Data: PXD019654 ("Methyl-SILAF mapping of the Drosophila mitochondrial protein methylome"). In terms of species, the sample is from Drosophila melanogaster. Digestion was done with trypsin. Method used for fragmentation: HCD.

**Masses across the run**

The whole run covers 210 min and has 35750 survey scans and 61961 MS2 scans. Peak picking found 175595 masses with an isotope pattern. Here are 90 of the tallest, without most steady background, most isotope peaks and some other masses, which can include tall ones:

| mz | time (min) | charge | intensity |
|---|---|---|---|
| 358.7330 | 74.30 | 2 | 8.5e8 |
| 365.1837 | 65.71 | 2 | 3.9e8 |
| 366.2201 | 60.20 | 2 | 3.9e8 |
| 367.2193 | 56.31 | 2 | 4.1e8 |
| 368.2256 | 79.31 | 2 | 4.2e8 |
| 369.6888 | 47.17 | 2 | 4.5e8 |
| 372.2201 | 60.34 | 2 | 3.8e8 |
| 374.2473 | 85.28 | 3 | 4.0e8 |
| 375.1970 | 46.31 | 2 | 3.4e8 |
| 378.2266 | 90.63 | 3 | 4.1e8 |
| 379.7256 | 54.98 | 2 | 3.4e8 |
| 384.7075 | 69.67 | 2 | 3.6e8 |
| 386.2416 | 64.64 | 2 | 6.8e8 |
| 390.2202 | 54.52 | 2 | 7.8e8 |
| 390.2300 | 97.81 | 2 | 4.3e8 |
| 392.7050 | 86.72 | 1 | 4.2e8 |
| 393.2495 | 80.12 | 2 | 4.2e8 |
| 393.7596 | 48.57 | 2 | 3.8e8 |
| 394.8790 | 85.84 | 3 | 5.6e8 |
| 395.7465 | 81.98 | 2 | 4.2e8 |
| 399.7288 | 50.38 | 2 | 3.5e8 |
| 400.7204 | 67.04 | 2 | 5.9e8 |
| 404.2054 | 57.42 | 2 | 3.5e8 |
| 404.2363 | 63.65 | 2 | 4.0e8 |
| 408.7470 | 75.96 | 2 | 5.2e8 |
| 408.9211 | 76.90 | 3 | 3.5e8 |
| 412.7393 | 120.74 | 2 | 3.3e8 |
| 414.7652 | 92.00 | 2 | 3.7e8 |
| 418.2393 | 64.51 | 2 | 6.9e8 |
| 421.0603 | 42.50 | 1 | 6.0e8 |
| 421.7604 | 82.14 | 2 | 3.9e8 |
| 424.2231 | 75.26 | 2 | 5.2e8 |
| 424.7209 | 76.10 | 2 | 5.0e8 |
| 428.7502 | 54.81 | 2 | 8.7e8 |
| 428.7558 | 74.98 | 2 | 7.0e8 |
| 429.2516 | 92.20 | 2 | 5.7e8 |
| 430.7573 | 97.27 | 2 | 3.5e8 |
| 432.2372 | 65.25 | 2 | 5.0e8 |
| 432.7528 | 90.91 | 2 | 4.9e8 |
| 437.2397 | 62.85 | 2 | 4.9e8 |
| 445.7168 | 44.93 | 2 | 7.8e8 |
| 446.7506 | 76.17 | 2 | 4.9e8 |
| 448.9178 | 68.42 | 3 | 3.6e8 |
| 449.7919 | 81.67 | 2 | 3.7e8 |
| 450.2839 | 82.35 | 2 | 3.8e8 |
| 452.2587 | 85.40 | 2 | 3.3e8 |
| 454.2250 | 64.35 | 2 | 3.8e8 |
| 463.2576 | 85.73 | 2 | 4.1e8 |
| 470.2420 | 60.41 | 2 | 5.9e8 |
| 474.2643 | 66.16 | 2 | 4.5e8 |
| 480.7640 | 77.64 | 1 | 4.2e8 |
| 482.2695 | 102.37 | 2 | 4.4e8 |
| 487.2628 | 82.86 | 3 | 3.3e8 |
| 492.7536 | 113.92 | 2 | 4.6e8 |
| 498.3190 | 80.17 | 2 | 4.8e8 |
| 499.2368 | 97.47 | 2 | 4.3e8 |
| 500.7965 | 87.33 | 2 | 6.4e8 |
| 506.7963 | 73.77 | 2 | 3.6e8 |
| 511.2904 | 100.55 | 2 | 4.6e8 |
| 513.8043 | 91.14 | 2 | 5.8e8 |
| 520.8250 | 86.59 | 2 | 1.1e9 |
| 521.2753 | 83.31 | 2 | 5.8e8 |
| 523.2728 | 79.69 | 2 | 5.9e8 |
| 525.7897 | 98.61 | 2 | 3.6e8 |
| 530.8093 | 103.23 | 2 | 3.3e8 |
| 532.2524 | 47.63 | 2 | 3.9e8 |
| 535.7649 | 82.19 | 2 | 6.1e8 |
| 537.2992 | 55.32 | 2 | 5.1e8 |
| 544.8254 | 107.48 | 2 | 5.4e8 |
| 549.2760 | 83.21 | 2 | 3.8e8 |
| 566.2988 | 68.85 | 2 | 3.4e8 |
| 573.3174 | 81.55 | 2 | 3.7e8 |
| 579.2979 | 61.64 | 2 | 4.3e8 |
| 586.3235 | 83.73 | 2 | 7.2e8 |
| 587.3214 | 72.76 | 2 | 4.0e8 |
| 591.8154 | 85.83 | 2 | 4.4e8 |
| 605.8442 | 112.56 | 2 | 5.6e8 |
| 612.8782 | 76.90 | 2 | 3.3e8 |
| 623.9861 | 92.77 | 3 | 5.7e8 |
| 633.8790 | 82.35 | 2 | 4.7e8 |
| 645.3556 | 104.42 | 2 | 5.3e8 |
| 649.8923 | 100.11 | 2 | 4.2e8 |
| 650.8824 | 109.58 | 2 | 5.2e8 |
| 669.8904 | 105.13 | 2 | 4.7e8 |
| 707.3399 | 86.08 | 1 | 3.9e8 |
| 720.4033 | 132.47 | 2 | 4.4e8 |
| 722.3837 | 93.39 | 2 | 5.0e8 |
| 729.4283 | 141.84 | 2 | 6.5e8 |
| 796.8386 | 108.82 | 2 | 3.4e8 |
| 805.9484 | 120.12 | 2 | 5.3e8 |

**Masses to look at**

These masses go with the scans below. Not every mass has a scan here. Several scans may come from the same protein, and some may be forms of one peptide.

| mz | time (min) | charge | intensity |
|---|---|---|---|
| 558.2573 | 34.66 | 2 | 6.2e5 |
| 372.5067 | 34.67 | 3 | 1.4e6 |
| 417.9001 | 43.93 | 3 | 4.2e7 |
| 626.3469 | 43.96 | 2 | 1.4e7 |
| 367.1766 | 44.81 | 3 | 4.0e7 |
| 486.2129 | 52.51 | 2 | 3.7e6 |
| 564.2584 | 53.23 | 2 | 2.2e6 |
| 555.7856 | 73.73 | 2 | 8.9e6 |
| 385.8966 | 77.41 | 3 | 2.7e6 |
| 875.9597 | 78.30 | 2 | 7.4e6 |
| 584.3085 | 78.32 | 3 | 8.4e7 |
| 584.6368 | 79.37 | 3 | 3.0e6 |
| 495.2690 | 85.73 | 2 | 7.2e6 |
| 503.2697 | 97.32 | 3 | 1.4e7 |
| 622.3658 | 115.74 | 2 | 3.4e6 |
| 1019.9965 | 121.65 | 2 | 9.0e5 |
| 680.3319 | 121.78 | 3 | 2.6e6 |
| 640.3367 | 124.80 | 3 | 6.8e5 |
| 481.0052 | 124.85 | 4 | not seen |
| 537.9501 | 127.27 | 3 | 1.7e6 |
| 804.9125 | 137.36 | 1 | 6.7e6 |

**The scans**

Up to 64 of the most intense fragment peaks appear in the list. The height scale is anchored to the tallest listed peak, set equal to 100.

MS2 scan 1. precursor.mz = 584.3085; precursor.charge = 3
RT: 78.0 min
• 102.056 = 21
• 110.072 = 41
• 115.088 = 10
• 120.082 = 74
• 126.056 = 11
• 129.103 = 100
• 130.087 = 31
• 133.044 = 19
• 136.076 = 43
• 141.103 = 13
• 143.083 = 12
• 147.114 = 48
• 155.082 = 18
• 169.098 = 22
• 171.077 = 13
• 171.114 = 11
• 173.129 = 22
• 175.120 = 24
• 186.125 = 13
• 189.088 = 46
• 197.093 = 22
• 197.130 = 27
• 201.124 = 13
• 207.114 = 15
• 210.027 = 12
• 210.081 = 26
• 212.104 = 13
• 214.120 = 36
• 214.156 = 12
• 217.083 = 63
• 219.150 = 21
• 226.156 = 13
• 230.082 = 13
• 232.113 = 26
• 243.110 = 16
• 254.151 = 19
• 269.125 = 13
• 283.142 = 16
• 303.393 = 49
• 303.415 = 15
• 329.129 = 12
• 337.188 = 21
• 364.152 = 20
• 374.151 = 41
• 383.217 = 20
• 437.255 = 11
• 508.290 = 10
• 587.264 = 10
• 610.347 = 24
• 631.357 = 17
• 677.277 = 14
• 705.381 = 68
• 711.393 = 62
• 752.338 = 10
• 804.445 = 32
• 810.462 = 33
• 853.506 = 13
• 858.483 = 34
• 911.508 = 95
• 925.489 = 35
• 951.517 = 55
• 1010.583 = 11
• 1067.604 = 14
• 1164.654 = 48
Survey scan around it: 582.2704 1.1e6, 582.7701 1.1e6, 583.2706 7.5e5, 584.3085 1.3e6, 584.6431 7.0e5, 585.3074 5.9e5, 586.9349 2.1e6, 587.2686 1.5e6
Sequence: VNC[+57.0215]VNPGVTVTNLHAR [0.99]
Protein: RH24570p (CG2907, Q8IGG7)
Fragment matches:
175.120,y1 +R
383.217,y3 +HA
610.347,y5 +NL
711.393,y6 +T
810.462,y7 +V
911.508,y8 +T
1010.583,y9 +V
1067.604,y10 +G
1164.654,y11 +P
214.120,b2 +VN
374.151,b3 +C[+57.0215]
587.264,b5 +VN
197.093,b2-NH3
186.125,a2
254.151,int PGV
269.125,int NPG
110.072,immonium H
133.044,immonium C(cam)

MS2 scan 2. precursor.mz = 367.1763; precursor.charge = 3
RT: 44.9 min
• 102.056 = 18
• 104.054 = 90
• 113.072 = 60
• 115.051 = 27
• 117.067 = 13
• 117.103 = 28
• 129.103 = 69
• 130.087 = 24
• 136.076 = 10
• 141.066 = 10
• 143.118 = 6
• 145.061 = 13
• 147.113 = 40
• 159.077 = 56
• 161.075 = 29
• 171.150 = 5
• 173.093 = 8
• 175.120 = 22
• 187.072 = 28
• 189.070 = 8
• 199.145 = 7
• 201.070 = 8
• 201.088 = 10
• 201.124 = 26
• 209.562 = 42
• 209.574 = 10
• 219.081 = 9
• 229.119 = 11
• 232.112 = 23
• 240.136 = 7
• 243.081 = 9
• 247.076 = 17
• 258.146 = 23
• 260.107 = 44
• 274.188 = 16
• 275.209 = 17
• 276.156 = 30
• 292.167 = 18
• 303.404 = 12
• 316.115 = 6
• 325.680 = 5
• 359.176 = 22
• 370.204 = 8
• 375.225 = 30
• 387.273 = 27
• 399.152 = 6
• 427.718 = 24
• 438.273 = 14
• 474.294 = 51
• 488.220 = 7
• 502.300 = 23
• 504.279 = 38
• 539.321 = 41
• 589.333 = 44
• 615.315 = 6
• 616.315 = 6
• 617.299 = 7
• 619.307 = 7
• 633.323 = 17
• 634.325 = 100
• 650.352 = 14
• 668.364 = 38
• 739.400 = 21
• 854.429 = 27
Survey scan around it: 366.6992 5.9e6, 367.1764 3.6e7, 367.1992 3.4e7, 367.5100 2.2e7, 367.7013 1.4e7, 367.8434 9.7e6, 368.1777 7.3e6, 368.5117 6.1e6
Sequence: GGMDAETYKK [0.99]
Protein: RH24570p (CG2907, Q8IGG7)
Fragment matches:
147.113,y1 +K
275.209,y2 +K
438.273,y3 +Y
539.321,y4 +T
668.364,y5 +E
739.400,y6 +A
370.204,y6²⁺
854.429,y7 +D
427.718,y7²⁺
115.051,b2 +GG
129.103,y1-H2O
130.087,y1-NH3
650.352,y5-H2O
325.680,y5-H2O²⁺
316.115,int DAE
102.056,immonium E
104.054,immonium M
136.076,immonium Y

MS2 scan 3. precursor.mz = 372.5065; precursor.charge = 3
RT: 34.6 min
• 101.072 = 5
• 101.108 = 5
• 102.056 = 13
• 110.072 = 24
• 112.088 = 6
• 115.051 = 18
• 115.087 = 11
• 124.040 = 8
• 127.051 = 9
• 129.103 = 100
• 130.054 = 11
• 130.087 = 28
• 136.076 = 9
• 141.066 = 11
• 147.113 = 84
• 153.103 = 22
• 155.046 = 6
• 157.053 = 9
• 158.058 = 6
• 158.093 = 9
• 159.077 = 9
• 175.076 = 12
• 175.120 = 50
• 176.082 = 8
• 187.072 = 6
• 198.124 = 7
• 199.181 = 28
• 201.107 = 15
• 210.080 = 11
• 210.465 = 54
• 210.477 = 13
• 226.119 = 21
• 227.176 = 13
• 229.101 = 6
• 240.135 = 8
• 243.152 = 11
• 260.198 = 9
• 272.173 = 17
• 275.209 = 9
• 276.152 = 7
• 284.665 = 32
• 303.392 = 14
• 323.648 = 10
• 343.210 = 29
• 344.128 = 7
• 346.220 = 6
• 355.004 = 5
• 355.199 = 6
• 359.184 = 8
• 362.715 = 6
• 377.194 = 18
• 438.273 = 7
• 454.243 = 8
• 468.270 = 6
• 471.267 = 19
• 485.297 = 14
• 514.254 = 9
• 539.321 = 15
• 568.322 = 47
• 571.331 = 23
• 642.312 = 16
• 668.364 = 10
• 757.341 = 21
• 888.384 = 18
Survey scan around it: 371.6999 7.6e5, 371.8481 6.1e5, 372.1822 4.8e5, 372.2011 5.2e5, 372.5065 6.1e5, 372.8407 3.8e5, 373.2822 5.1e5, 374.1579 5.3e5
Relative to scan 2, the neutral mass is about 15.99 Da heavier. The peaks in common include that scan's b2, y1, y2, y3, y4 and y5.
Sequence: GGM[+15.9949]DAETYKK [0.99]
Protein: RH24570p (CG2907, Q8IGG7)
Fragment matches:
147.113,y1 +K
275.209,y2 +K
438.273,y3 +Y
539.321,y4 +T
668.364,y5 +E
115.051,b2 +GG
129.103,y1-H2O
130.087,y1-NH3
101.108,immonium K
102.056,immonium E
136.076,immonium Y

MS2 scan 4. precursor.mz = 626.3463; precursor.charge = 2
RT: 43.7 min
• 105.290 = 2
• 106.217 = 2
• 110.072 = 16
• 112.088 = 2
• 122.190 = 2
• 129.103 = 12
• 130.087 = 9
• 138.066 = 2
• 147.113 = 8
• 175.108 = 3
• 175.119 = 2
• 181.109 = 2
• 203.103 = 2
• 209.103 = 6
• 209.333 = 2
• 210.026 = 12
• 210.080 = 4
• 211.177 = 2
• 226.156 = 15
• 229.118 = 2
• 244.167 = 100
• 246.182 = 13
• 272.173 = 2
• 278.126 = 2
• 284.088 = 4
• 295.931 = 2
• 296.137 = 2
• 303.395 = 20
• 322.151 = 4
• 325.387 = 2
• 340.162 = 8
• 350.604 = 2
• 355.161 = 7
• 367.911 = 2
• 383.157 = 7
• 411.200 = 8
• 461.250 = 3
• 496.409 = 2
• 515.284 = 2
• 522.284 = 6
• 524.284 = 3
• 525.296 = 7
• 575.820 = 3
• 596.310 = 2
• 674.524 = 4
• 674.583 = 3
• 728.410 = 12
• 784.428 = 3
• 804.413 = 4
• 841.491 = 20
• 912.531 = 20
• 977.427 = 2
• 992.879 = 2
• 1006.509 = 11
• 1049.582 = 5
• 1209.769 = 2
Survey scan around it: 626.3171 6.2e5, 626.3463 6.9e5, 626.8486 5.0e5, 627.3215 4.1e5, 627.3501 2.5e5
Sequence: TTHALGRPGDVK [0.99]
Protein: RH24570p (CG2907, Q8IGG7)
Fragment matches:
147.113,y1 +K
246.182,y2 +V
515.284,y5 +PGD
728.410,y7 +GR
841.491,y8 +L
912.531,y9 +A
1049.582,y10 +H
525.296,y10²⁺
575.820,y11²⁺ +T
203.103,b2 +TT
340.162,b3 +H
411.200,b4 +A
524.284,b5 +L
1006.509,b10
129.103,y1-H2O
130.087,y1-NH3
322.151,b3-H2O
175.108,a2
110.072,immonium H
112.088,immonium R-NH3

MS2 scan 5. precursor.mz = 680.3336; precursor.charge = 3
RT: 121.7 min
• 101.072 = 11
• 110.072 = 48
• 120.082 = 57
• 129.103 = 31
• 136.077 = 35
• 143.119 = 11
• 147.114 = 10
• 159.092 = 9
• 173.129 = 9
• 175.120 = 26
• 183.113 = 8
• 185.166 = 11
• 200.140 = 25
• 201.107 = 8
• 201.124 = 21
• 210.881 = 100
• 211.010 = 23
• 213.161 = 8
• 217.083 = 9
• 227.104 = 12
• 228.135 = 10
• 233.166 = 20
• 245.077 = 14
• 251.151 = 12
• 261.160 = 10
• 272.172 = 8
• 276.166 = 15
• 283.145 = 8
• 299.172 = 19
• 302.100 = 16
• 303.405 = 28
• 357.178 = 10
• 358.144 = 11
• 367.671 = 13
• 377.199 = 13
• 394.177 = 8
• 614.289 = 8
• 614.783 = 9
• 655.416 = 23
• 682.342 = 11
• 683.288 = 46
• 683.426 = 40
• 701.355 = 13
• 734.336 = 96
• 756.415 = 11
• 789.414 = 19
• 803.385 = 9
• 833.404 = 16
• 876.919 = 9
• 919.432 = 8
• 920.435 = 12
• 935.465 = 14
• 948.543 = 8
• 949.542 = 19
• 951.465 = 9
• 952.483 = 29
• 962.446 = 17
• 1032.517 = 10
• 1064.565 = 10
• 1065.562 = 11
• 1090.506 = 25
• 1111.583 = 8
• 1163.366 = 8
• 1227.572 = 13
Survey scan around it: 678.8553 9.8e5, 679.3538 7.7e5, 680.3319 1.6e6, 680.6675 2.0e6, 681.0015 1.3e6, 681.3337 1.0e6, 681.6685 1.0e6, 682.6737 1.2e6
Sequence: SSLFYTLHQEVPMEMAR [0.85]
Protein: SD17025p (Dmel\CG7632, Q9VP50)
Fragment matches:
175.120,y1 +R
377.199,y3 +MA
734.336,y6 +PME
367.671,y6²⁺
833.404,y7 +V
962.446,y8 +E
1090.506,y9 +Q
1227.572,y10 +H
614.289,y10²⁺
357.178,int QEV
358.144,int PME
101.072,immonium Q
110.072,immonium H
120.082,immonium F
136.077,immonium Y

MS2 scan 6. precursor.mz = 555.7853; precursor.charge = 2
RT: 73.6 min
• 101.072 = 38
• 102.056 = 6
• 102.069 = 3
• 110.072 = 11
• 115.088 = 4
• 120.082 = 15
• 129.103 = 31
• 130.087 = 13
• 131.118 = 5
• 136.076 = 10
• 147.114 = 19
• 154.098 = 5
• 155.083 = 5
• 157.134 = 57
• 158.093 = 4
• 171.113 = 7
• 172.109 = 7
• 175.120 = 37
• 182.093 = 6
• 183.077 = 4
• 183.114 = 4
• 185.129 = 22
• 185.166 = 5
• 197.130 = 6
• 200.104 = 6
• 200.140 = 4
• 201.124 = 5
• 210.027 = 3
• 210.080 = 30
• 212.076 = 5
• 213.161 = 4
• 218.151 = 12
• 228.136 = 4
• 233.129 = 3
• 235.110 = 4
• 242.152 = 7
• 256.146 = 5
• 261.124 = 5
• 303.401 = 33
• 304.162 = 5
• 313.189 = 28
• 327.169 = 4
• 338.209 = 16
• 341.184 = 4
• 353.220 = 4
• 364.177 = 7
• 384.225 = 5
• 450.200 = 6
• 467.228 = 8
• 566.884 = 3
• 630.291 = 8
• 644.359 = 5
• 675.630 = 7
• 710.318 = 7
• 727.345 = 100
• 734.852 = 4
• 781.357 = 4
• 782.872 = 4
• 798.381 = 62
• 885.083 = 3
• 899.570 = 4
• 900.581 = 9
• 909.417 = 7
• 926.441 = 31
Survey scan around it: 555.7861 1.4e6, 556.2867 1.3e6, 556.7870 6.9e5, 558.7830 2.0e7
Sequence: ALQAPYYER [0.99]
Protein: SD17025p (Dmel\CG7632, Q9VP50)
Fragment matches:
175.120,y1 +R
304.162,y2 +E
467.228,y3 +Y
630.291,y4 +Y
727.345,y5 +P
364.177,y5²⁺
798.381,y6 +A
926.441,y7 +Q
185.129,b2 +AL
313.189,b3 +Q
384.225,b4 +A
158.093,y1-NH3
450.200,y3-NH3
710.318,y5-NH3
781.357,y6-NH3
909.417,y7-NH3
157.134,a2
172.109,int QA-CO
200.104,int QA
233.129,int PY-CO
242.152,int LQ
261.124,int PY
101.072,immonium Q
102.056,immonium E
136.076,immonium Y

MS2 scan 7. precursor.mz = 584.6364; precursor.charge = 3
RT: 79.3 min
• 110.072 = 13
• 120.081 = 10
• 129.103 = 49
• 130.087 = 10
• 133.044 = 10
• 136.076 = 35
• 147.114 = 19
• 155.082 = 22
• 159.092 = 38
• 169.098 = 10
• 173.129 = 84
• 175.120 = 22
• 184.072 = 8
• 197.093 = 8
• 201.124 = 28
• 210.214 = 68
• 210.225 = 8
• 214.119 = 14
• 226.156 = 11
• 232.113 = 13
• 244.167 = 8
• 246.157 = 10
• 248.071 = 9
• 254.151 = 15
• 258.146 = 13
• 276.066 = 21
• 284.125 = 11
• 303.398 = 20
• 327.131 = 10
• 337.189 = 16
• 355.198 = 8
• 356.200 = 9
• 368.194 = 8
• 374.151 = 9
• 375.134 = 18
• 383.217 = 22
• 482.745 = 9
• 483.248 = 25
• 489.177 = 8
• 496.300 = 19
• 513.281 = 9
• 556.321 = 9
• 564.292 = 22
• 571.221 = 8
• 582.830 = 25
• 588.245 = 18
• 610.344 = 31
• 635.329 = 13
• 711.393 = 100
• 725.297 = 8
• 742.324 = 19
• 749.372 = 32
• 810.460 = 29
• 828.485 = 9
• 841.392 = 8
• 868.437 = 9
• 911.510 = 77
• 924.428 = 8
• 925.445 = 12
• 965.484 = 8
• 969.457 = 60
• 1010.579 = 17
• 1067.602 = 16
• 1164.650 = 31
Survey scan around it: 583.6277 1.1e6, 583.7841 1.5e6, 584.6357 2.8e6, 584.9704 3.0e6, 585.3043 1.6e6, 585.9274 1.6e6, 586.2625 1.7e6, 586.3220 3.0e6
Against scan 1, the neutral mass is about 0.98 Da heavier. Shared peaks include scan 1's y3, y5, y6, y7, y8, y9, y10 and y11. Shifted by that mass: scan 1's b5 to 588.245.
Sequence: VNC[+57.0215]VN[+0.9840]PGVTVTNLHAR [0.95]
Protein: RH24570p (CG2907, Q8IGG7)
Fragment matches:
175.120,y1 +R
246.157,y2 +A
383.217,y3 +H
496.300,y4 +L
610.344,y5 +N
711.393,y6 +T
356.200,y6²⁺
810.460,y7 +V
911.510,y8 +T
1010.579,y9 +V
1067.602,y10 +G
1164.650,y11 +P
582.830,y11²⁺
214.119,b2 +VN
374.151,b3 +C[+57.0215]
588.245,b5 +VN[+0.9840]
742.324,b7 +PG
841.392,b8 +V
197.093,b2-NH3
571.221,b5-NH3
725.297,b7-NH3
924.428,b9-H2O
254.151,int PGV
258.146,int GVT
355.198,int PGVT
375.134,int C[+57.0215]VN[+0.9840]
489.177,int NC[+57.0215]VN[+0.9840]
110.072,immonium H
133.044,immonium C(cam)

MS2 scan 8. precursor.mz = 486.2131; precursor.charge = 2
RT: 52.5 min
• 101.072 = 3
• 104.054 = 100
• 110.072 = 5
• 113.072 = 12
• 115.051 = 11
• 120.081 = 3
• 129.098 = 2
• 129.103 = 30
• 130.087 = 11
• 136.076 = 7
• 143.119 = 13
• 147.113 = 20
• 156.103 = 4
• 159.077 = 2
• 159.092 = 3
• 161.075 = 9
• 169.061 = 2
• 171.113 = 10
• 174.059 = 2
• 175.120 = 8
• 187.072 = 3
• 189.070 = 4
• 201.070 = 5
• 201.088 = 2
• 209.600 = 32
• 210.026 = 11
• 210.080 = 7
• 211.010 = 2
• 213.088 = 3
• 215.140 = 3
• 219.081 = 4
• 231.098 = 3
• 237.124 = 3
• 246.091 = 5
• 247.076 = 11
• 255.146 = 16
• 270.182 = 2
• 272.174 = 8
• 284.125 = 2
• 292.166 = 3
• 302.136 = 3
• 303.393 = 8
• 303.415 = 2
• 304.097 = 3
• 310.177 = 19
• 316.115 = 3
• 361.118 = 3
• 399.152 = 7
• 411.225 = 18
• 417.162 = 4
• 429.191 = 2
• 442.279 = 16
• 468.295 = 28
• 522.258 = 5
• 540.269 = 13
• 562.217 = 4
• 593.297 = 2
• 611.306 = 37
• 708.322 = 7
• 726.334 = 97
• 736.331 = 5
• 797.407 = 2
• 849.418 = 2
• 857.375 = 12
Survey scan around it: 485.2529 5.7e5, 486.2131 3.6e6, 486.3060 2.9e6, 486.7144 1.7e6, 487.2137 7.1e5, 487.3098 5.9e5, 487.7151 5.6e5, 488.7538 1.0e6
Against scan 2, the neutral mass is about 128.10 Da lighter. The peaks in common include that scan's b2 and y1. Moved by the same mass: that scan's y3 to 310.177 (y2 here), y4 to 411.225 (y3 here), y5 to 540.269 (y4 here), y6 to 611.306 (y5 here), y7 to 726.334 (y6 here).
Sequence: GGMDAETYK [0.99]
Protein: RH24570p (CG2907, Q8IGG7)
Fragment matches:
147.113,y1 +K
310.177,y2 +Y
411.225,y3 +T
540.269,y4 +E
611.306,y5 +A
726.334,y6 +D
857.375,y7 +M
429.191,y7²⁺
115.051,b2 +GG
246.091,b3 +M
361.118,b4 +D
129.103,y1-H2O
130.087,y1-NH3
292.166,y2-H2O
522.258,y4-H2O
593.297,y5-H2O
708.322,y6-H2O
159.077,int DA-CO
161.075,int GM-CO
187.072,int DA
189.070,int GM
201.088,int AE
213.088,int ET-H2O
219.081,int MD-CO
231.098,int ET
247.076,int MD
284.125,int AET-H2O
302.136,int AET
304.097,int GMD
316.115,int DAE
417.162,int DAET
104.054,immonium M
136.076,immonium Y

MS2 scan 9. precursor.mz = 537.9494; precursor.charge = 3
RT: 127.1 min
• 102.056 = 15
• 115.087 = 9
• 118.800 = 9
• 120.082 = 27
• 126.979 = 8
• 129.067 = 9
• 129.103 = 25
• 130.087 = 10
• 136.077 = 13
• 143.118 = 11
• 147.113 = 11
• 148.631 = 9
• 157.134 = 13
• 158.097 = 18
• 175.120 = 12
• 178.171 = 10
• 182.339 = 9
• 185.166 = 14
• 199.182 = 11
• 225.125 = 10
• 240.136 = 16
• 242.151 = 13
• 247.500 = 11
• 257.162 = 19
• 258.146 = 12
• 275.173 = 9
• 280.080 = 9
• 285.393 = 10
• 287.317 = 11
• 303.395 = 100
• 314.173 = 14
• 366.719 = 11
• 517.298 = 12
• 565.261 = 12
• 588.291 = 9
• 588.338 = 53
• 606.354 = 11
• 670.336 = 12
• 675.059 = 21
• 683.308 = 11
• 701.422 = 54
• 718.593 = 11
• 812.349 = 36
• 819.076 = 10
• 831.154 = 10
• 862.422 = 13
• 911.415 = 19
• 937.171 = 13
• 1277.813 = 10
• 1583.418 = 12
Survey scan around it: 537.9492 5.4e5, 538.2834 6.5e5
Sequence: KEYFDEVLAELQK [0.99]
Protein: SD17025p (Dmel\CG7632, Q9VP50)
Fragment matches:
147.113,y1 +K
275.173,y2 +Q
517.298,y4 +EL
588.338,y5 +A
701.422,y6 +L
258.146,b2 +KE
683.308,b5 +YFD
812.349,b6 +E
911.415,b7 +V
129.103,y1-H2O
130.087,y1-NH3
257.162,y2-H2O
240.136,b2-H2O
314.173,int LAE
102.056,immonium E
120.082,immonium F
136.077,immonium Y

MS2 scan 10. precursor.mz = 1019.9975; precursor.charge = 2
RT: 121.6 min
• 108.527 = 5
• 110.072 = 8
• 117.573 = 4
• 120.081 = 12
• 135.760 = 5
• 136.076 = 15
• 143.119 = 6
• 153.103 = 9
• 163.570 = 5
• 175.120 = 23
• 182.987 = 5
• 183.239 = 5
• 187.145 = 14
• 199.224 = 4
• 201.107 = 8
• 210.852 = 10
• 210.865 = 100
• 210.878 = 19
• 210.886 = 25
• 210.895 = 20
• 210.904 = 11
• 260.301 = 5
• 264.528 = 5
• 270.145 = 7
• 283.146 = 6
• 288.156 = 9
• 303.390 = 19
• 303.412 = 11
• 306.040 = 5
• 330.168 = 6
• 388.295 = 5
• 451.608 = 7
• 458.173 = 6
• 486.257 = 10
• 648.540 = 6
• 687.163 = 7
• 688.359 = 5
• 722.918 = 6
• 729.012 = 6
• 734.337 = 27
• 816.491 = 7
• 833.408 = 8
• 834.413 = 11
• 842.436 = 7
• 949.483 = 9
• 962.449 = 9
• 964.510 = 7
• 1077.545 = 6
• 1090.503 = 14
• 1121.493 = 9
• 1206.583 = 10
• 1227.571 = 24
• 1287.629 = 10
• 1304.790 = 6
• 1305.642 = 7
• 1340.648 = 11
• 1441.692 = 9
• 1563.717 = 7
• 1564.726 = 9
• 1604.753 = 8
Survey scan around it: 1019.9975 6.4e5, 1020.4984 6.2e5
Same neutral mass as scan 5, in a different charge state and at about the same time. Shared peaks include scan 5's y1, y6, y7, y8, y9 and y10.
Sequence: SSLFYTLHQEVPMEMAR [0.99]
Protein: SD17025p (Dmel\CG7632, Q9VP50)
Fragment matches:
175.120,y1 +R
734.337,y6
833.408,y7 +V
962.449,y8 +E
1090.503,y9 +Q
1227.571,y10 +H
1340.648,y11 +L
1441.692,y12 +T
1604.753,y13 +Y
288.156,b3 +SSL
949.483,b8
1077.545,b9 +Q
1206.583,b10 +E
1305.642,b11 +V
270.145,b3-H2O
1287.629,b11-H2O
110.072,immonium H
120.081,immonium F
136.076,immonium Y

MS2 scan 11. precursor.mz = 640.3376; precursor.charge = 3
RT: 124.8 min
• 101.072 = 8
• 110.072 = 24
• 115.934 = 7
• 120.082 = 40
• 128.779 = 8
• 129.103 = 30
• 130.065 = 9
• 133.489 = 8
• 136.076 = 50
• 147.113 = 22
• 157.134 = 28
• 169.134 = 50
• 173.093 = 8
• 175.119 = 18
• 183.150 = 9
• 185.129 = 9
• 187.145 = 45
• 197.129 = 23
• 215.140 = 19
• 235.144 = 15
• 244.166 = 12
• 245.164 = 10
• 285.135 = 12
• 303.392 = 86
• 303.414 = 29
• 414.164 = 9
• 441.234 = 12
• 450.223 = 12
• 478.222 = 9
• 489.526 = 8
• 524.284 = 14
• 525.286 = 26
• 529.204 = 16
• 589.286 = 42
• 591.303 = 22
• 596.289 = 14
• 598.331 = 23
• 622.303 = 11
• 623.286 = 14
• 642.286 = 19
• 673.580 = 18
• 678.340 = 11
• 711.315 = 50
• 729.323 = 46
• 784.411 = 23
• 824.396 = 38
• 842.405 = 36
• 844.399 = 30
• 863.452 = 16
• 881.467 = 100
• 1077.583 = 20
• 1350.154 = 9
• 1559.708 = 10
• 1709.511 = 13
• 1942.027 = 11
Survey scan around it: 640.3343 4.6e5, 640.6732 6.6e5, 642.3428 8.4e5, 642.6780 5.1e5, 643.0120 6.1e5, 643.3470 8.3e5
Sequence: HFDEISIPVPWGHISGK [0.99]
Protein: SD17025p (Dmel\CG7632, Q9VP50)
Fragment matches:
147.113,y1 +K
598.331,y6
784.411,y7 +W
881.467,y8 +P
441.234,y8²⁺
1077.583,y10 +PV
285.135,b2 +HF
529.204,b4 +DE
642.286,b5 +I
729.323,b6 +S
842.405,b7 +I
129.103,y1-H2O
524.284,y5-NH3
863.452,y8-H2O
711.315,b6-H2O
824.396,b7-H2O
169.134,int PV-CO
197.129,int PV
478.222,int PWGH
591.303,int PWGHI
678.340,int PWGHIS
110.072,immonium H
120.082,immonium F

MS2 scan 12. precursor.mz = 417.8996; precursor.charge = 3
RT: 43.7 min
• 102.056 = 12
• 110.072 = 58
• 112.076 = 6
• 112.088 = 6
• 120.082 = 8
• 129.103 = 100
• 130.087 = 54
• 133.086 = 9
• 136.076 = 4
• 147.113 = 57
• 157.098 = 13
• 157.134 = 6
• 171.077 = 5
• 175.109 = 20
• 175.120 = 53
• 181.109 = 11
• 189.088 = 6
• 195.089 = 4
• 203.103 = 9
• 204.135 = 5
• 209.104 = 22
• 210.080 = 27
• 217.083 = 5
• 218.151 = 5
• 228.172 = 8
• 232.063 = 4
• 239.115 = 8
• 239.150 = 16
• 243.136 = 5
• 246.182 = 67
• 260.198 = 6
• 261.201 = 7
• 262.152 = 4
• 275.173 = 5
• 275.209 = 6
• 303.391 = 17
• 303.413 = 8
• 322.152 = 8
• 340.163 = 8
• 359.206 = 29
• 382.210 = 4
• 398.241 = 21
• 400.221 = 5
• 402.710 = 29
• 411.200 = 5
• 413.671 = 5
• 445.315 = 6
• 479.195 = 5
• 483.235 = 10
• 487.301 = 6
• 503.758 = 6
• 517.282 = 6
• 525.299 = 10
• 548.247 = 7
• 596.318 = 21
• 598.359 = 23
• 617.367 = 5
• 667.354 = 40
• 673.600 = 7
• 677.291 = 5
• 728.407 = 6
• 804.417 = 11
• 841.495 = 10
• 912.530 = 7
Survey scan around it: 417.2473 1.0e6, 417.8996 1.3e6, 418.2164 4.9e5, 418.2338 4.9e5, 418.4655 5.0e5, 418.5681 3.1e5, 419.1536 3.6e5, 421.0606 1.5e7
The same neutral mass as scan 4, at another charge and at about the same time. Recurring here: that scan's b3, b4, y1, y2, y7, y8, y9 and y10²⁺.
Sequence: TTHALGRPGDVK [0.99]
Protein: RH24570p (CG2907, Q8IGG7)
Fragment matches:
147.113,y1 +K
246.182,y2 +V
181.109,y3²⁺ +D
728.407,y7
841.495,y8 +L
912.530,y9 +A
525.299,y10²⁺ +H
203.103,b2 +TT
340.163,b3 +H
411.200,b4 +A
503.758,b10²⁺
129.103,y1-H2O
130.087,y1-NH3
228.172,y2-H2O
400.221,y4-H2O
322.152,b3-H2O
175.109,a2
110.072,immonium H
112.088,immonium R-NH3

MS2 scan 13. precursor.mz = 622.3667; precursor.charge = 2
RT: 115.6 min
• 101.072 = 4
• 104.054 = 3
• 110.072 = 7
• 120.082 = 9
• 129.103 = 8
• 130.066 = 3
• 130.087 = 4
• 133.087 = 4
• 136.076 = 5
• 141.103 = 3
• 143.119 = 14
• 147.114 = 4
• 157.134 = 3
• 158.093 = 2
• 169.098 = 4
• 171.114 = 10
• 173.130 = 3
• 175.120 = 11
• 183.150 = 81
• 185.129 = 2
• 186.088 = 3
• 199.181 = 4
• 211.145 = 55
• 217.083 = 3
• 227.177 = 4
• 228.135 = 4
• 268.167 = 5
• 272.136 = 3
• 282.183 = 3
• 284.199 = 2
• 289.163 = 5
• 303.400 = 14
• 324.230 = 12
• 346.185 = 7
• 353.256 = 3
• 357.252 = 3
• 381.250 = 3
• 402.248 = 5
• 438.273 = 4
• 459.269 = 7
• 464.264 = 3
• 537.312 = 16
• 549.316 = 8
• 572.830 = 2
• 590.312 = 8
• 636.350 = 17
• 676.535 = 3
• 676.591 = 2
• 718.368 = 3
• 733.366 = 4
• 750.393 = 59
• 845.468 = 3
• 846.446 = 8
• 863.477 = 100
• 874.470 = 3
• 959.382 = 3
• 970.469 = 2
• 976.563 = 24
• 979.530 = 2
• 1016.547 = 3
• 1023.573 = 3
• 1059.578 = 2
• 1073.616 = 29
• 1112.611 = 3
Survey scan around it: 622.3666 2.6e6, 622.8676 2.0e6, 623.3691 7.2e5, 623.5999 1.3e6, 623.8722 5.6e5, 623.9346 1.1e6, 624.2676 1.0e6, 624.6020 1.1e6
Sequence: VAPIINSFINR [0.99]
Protein: SD17025p (Dmel\CG7632, Q9VP50)
Fragment matches:
175.120,y1 +R
289.163,y2 +N
402.248,y3 +I
549.316,y4 +F
636.350,y5 +S
750.393,y6 +N
863.477,y7 +I
976.563,y8 +I
1073.616,y9 +P
537.312,y9²⁺
572.830,y10²⁺ +A
171.114,b2 +VA
268.167,b3 +P
381.250,b4 +I
158.093,y1-NH3
272.136,y2-NH3
733.366,y6-NH3
845.468,y7-H2O
846.446,y7-NH3
143.119,a2
353.256,a4
141.103,int AP-CO
169.098,int AP
183.150,int PI-CO
199.181,int II-CO
211.145,int PI
227.177,int II
228.135,int IN
282.183,int API
324.230,int PII
438.273,int PIIN
120.082,immonium F

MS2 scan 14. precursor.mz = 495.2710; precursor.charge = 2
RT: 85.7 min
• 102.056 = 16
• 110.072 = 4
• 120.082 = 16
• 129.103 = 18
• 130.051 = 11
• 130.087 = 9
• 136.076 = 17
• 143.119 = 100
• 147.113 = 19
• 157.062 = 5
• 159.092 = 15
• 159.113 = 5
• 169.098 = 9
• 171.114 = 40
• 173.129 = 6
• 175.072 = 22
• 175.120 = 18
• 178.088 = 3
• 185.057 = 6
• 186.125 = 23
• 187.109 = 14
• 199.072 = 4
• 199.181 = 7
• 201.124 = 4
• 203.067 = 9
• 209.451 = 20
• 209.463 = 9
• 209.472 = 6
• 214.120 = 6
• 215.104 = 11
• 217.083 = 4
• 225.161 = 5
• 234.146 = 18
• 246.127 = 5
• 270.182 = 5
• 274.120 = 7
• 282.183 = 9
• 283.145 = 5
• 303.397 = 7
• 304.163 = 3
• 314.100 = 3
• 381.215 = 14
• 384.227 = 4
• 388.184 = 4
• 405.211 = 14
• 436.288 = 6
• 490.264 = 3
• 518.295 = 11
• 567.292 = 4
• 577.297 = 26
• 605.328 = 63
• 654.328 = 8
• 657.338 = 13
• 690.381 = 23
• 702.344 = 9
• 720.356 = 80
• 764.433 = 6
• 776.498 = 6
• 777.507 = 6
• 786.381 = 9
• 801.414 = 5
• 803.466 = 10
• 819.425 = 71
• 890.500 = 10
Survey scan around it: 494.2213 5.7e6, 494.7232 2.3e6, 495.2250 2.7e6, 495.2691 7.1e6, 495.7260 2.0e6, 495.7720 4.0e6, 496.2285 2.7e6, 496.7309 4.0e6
Sequence: GIVDSLTER [0.99]
Protein: SD17025p (Dmel\CG7632, Q9VP50)
Fragment matches:
175.120,y1 +R
304.163,y2 +E
405.211,y3 +T
518.295,y4 +L
605.328,y5 +S
720.356,y6 +D
819.425,y7 +V
171.114,b2 +GI
270.182,b3 +V
388.184,y3-NH3
702.344,y6-H2O
801.414,y7-H2O
143.119,a2
173.129,int SL-CO
175.072,int DS-CO
185.057,int DS-H2O
187.109,int VD-CO
201.124,int SL
203.067,int DS
215.104,int VD
102.056,immonium E

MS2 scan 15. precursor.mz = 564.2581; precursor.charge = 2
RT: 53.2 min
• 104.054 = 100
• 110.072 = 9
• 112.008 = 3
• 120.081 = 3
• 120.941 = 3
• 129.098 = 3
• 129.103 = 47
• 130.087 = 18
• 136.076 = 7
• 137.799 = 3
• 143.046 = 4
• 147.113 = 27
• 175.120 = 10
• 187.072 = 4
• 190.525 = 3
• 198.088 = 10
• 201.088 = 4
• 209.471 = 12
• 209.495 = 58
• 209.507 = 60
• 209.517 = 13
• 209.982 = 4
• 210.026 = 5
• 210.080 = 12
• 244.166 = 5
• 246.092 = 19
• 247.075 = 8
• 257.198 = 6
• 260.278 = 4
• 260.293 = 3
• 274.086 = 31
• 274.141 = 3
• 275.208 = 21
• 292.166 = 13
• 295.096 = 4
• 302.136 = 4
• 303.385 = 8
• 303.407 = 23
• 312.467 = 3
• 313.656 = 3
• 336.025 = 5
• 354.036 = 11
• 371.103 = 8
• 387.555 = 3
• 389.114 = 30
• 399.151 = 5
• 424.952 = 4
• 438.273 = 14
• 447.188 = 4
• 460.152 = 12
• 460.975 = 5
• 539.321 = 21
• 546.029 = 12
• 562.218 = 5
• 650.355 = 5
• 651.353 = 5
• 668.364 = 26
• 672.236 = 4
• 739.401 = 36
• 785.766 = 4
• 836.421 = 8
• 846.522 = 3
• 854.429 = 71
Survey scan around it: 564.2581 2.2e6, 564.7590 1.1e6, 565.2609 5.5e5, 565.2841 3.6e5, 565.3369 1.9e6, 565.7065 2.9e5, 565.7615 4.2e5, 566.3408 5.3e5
Relative to scan 2, the neutral mass is about 27.99 Da heavier. Recurring here: that scan's y1, y2, y3, y4, y5, y6 and y7. Shifted by that mass: scan 2's b2 to 143.046.
Sequence: [+27.9949]-GGMDAETYKK [0.90]
Protein: RH24570p (CG2907, Q8IGG7)
Fragment matches:
147.113,y1 +K
275.208,y2 +K
438.273,y3 +Y
539.321,y4 +T
668.364,y5 +E
739.401,y6 +A
854.429,y7 +D
143.046,b2 +[+27.9949]-GG
274.086,b3 +M
389.114,b4 +D
460.152,b5 +A
129.103,y1-H2O
130.087,y1-NH3
257.198,y2-H2O
650.355,y5-H2O
836.421,y7-H2O
371.103,b4-H2O
672.236,b7-H2O
246.092,a3
187.072,int DA
201.088,int AE
247.075,int MD
292.166,int YK
302.136,int AET
104.054,immonium M
136.076,immonium Y

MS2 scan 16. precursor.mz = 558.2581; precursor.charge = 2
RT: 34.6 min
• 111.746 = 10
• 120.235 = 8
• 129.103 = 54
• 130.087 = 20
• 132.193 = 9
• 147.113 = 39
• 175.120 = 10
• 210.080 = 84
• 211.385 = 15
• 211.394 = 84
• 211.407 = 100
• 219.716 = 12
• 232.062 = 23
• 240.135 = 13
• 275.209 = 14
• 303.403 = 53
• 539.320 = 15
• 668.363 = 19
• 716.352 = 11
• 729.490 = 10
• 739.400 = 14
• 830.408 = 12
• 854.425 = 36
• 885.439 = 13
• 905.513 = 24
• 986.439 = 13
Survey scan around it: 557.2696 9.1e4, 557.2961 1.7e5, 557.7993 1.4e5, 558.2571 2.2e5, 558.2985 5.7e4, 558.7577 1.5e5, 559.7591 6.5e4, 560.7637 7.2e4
Same neutral mass as scan 3, in a different charge state and at about the same time. Shared peaks include that scan's y1, y2, y4 and y5.
Sequence: GGM[+15.9949]DAETYKK [0.99]
Protein: RH24570p (CG2907, Q8IGG7)
Fragment matches:
147.113,y1 +K
275.209,y2 +K
539.320,y4 +TY
668.363,y5 +E
739.400,y6 +A
854.425,y7 +D
129.103,y1-H2O
130.087,y1-NH3

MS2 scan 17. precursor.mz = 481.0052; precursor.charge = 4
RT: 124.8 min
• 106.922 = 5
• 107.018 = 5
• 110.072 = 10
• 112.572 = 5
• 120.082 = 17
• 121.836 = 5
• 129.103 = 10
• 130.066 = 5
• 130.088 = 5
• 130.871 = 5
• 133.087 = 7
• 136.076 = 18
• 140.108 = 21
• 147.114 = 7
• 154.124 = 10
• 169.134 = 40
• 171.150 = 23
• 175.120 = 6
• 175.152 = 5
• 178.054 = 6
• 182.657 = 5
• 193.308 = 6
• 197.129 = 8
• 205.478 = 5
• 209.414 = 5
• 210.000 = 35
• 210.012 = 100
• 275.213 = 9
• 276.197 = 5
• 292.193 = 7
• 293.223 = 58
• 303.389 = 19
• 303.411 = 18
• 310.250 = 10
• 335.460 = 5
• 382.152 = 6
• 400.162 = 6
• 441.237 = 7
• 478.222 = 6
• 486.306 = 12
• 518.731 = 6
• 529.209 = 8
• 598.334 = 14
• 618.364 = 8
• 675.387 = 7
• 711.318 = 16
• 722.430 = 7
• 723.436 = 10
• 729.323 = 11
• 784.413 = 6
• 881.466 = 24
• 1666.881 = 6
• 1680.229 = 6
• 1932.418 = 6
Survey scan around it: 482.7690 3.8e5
Sequence: HFDEISIPVPWGHISGK selected as M+2 [0.90]
Protein: SD17025p (Dmel\CG7632, Q9VP50)
Fragment matches:
147.114,y1 +K
598.334,y6
784.413,y7 +W
881.466,y8 +P
441.237,y8²⁺
400.162,b3 +HFD
529.209,b4 +E
729.323,b6 +IS
129.103,y1-H2O
130.088,y1-NH3
382.152,b3-H2O
711.318,b6-H2O
110.072,immonium H
120.082,immonium F

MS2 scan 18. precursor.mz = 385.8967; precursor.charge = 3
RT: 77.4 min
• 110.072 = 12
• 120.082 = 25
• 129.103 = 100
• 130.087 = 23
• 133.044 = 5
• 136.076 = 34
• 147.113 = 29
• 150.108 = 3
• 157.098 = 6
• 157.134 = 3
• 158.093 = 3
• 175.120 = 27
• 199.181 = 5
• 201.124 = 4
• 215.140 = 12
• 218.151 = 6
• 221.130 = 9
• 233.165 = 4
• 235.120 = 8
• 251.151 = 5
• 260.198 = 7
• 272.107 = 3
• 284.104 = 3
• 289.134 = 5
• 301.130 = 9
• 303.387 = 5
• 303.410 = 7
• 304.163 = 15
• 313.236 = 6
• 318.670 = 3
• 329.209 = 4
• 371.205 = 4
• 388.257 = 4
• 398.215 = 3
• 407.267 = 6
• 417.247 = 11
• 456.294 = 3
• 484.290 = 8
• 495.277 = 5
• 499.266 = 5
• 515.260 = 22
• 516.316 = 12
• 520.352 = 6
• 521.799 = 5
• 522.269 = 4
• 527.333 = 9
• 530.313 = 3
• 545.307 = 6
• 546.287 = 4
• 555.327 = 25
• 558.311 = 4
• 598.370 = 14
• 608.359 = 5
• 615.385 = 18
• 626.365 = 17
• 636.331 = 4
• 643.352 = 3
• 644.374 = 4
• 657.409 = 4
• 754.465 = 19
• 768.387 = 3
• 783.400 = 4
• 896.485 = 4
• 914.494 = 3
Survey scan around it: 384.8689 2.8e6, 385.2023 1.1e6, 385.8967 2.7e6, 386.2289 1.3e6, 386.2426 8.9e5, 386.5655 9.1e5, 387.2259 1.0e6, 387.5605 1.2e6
Sequence: IKC[+57.0215]PHLFIK [0.99]
Protein: SD17025p (Dmel\CG7632, Q9VP50)
Fragment matches:
147.113,y1 +K
260.198,y2 +I
407.267,y3 +F
520.352,y4 +L
657.409,y5 +H
329.209,y5²⁺
754.465,y6 +P
914.494,y7 +C[+57.0215]
521.799,y8²⁺ +K
636.331,b5
318.670,b5²⁺
896.485,b7 +LF
129.103,y1-H2O
130.087,y1-NH3
495.277,int PHLF
608.359,int PHLFI
110.072,immonium H
120.082,immonium F
133.044,immonium C(cam)

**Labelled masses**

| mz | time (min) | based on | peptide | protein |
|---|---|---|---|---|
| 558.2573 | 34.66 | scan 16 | GGM[+15.9949]DAETYKK | RH24570p (Q8IGG7) |
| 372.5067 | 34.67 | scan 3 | GGM[+15.9949]DAETYKK | RH24570p (Q8IGG7) |
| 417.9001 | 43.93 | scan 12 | TTHALGRPGDVK | RH24570p (Q8IGG7) |
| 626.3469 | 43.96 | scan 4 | TTHALGRPGDVK | RH24570p (Q8IGG7) |
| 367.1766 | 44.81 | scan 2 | GGMDAETYKK | RH24570p (Q8IGG7) |
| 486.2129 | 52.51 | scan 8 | GGMDAETYK | RH24570p (Q8IGG7) |
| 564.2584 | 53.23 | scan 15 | [+27.9949]-GGMDAETYKK | RH24570p (Q8IGG7) |
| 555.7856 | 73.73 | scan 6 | ALQAPYYER | SD17025p (Q9VP50) |
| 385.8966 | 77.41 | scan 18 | IKC[+57.0215]PHLFIK | SD17025p (Q9VP50) |
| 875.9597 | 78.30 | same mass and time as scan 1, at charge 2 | VNC[+57.0215]VNPGVTVTNLHAR | RH24570p (Q8IGG7) |
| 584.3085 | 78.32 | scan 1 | VNC[+57.0215]VNPGVTVTNLHAR | RH24570p (Q8IGG7) |
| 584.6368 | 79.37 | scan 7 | VNC[+57.0215]VN[+0.9840]PGVTVTNLHAR | RH24570p (Q8IGG7) |
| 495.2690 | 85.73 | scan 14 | GIVDSLTER | SD17025p (Q9VP50) |
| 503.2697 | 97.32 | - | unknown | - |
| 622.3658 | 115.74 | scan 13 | VAPIINSFINR | SD17025p (Q9VP50) |
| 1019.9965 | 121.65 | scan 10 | SSLFYTLHQEVPMEMAR | SD17025p (Q9VP50) |
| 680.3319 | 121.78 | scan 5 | SSLFYTLHQEVPMEMAR | SD17025p (Q9VP50) |
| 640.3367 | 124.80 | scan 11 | HFDEISIPVPWGHISGK | SD17025p (Q9VP50) |
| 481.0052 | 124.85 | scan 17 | HFDEISIPVPWGHISGK selected as M+2 | SD17025p (Q9VP50) |
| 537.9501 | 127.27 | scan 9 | KEYFDEVLAELQK | SD17025p (Q9VP50) |
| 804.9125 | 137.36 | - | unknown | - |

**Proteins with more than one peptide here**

- Scans 1, 2, 3, 4, 7, 8, 12, 15 and 16: 4 peptides of RH24570p (CG2907, Q8IGG7). These scans cover residues 192-217 and 224-235 of its 269 residues.
- Scans 5, 6, 9, 10, 11, 13, 14, 17 and 18: 7 peptides of SD17025p (Dmel\CG7632, Q9VP50). These scans cover residues 33-49, 167-175, 245-261, 263-293 and 316-326 of its 330 residues.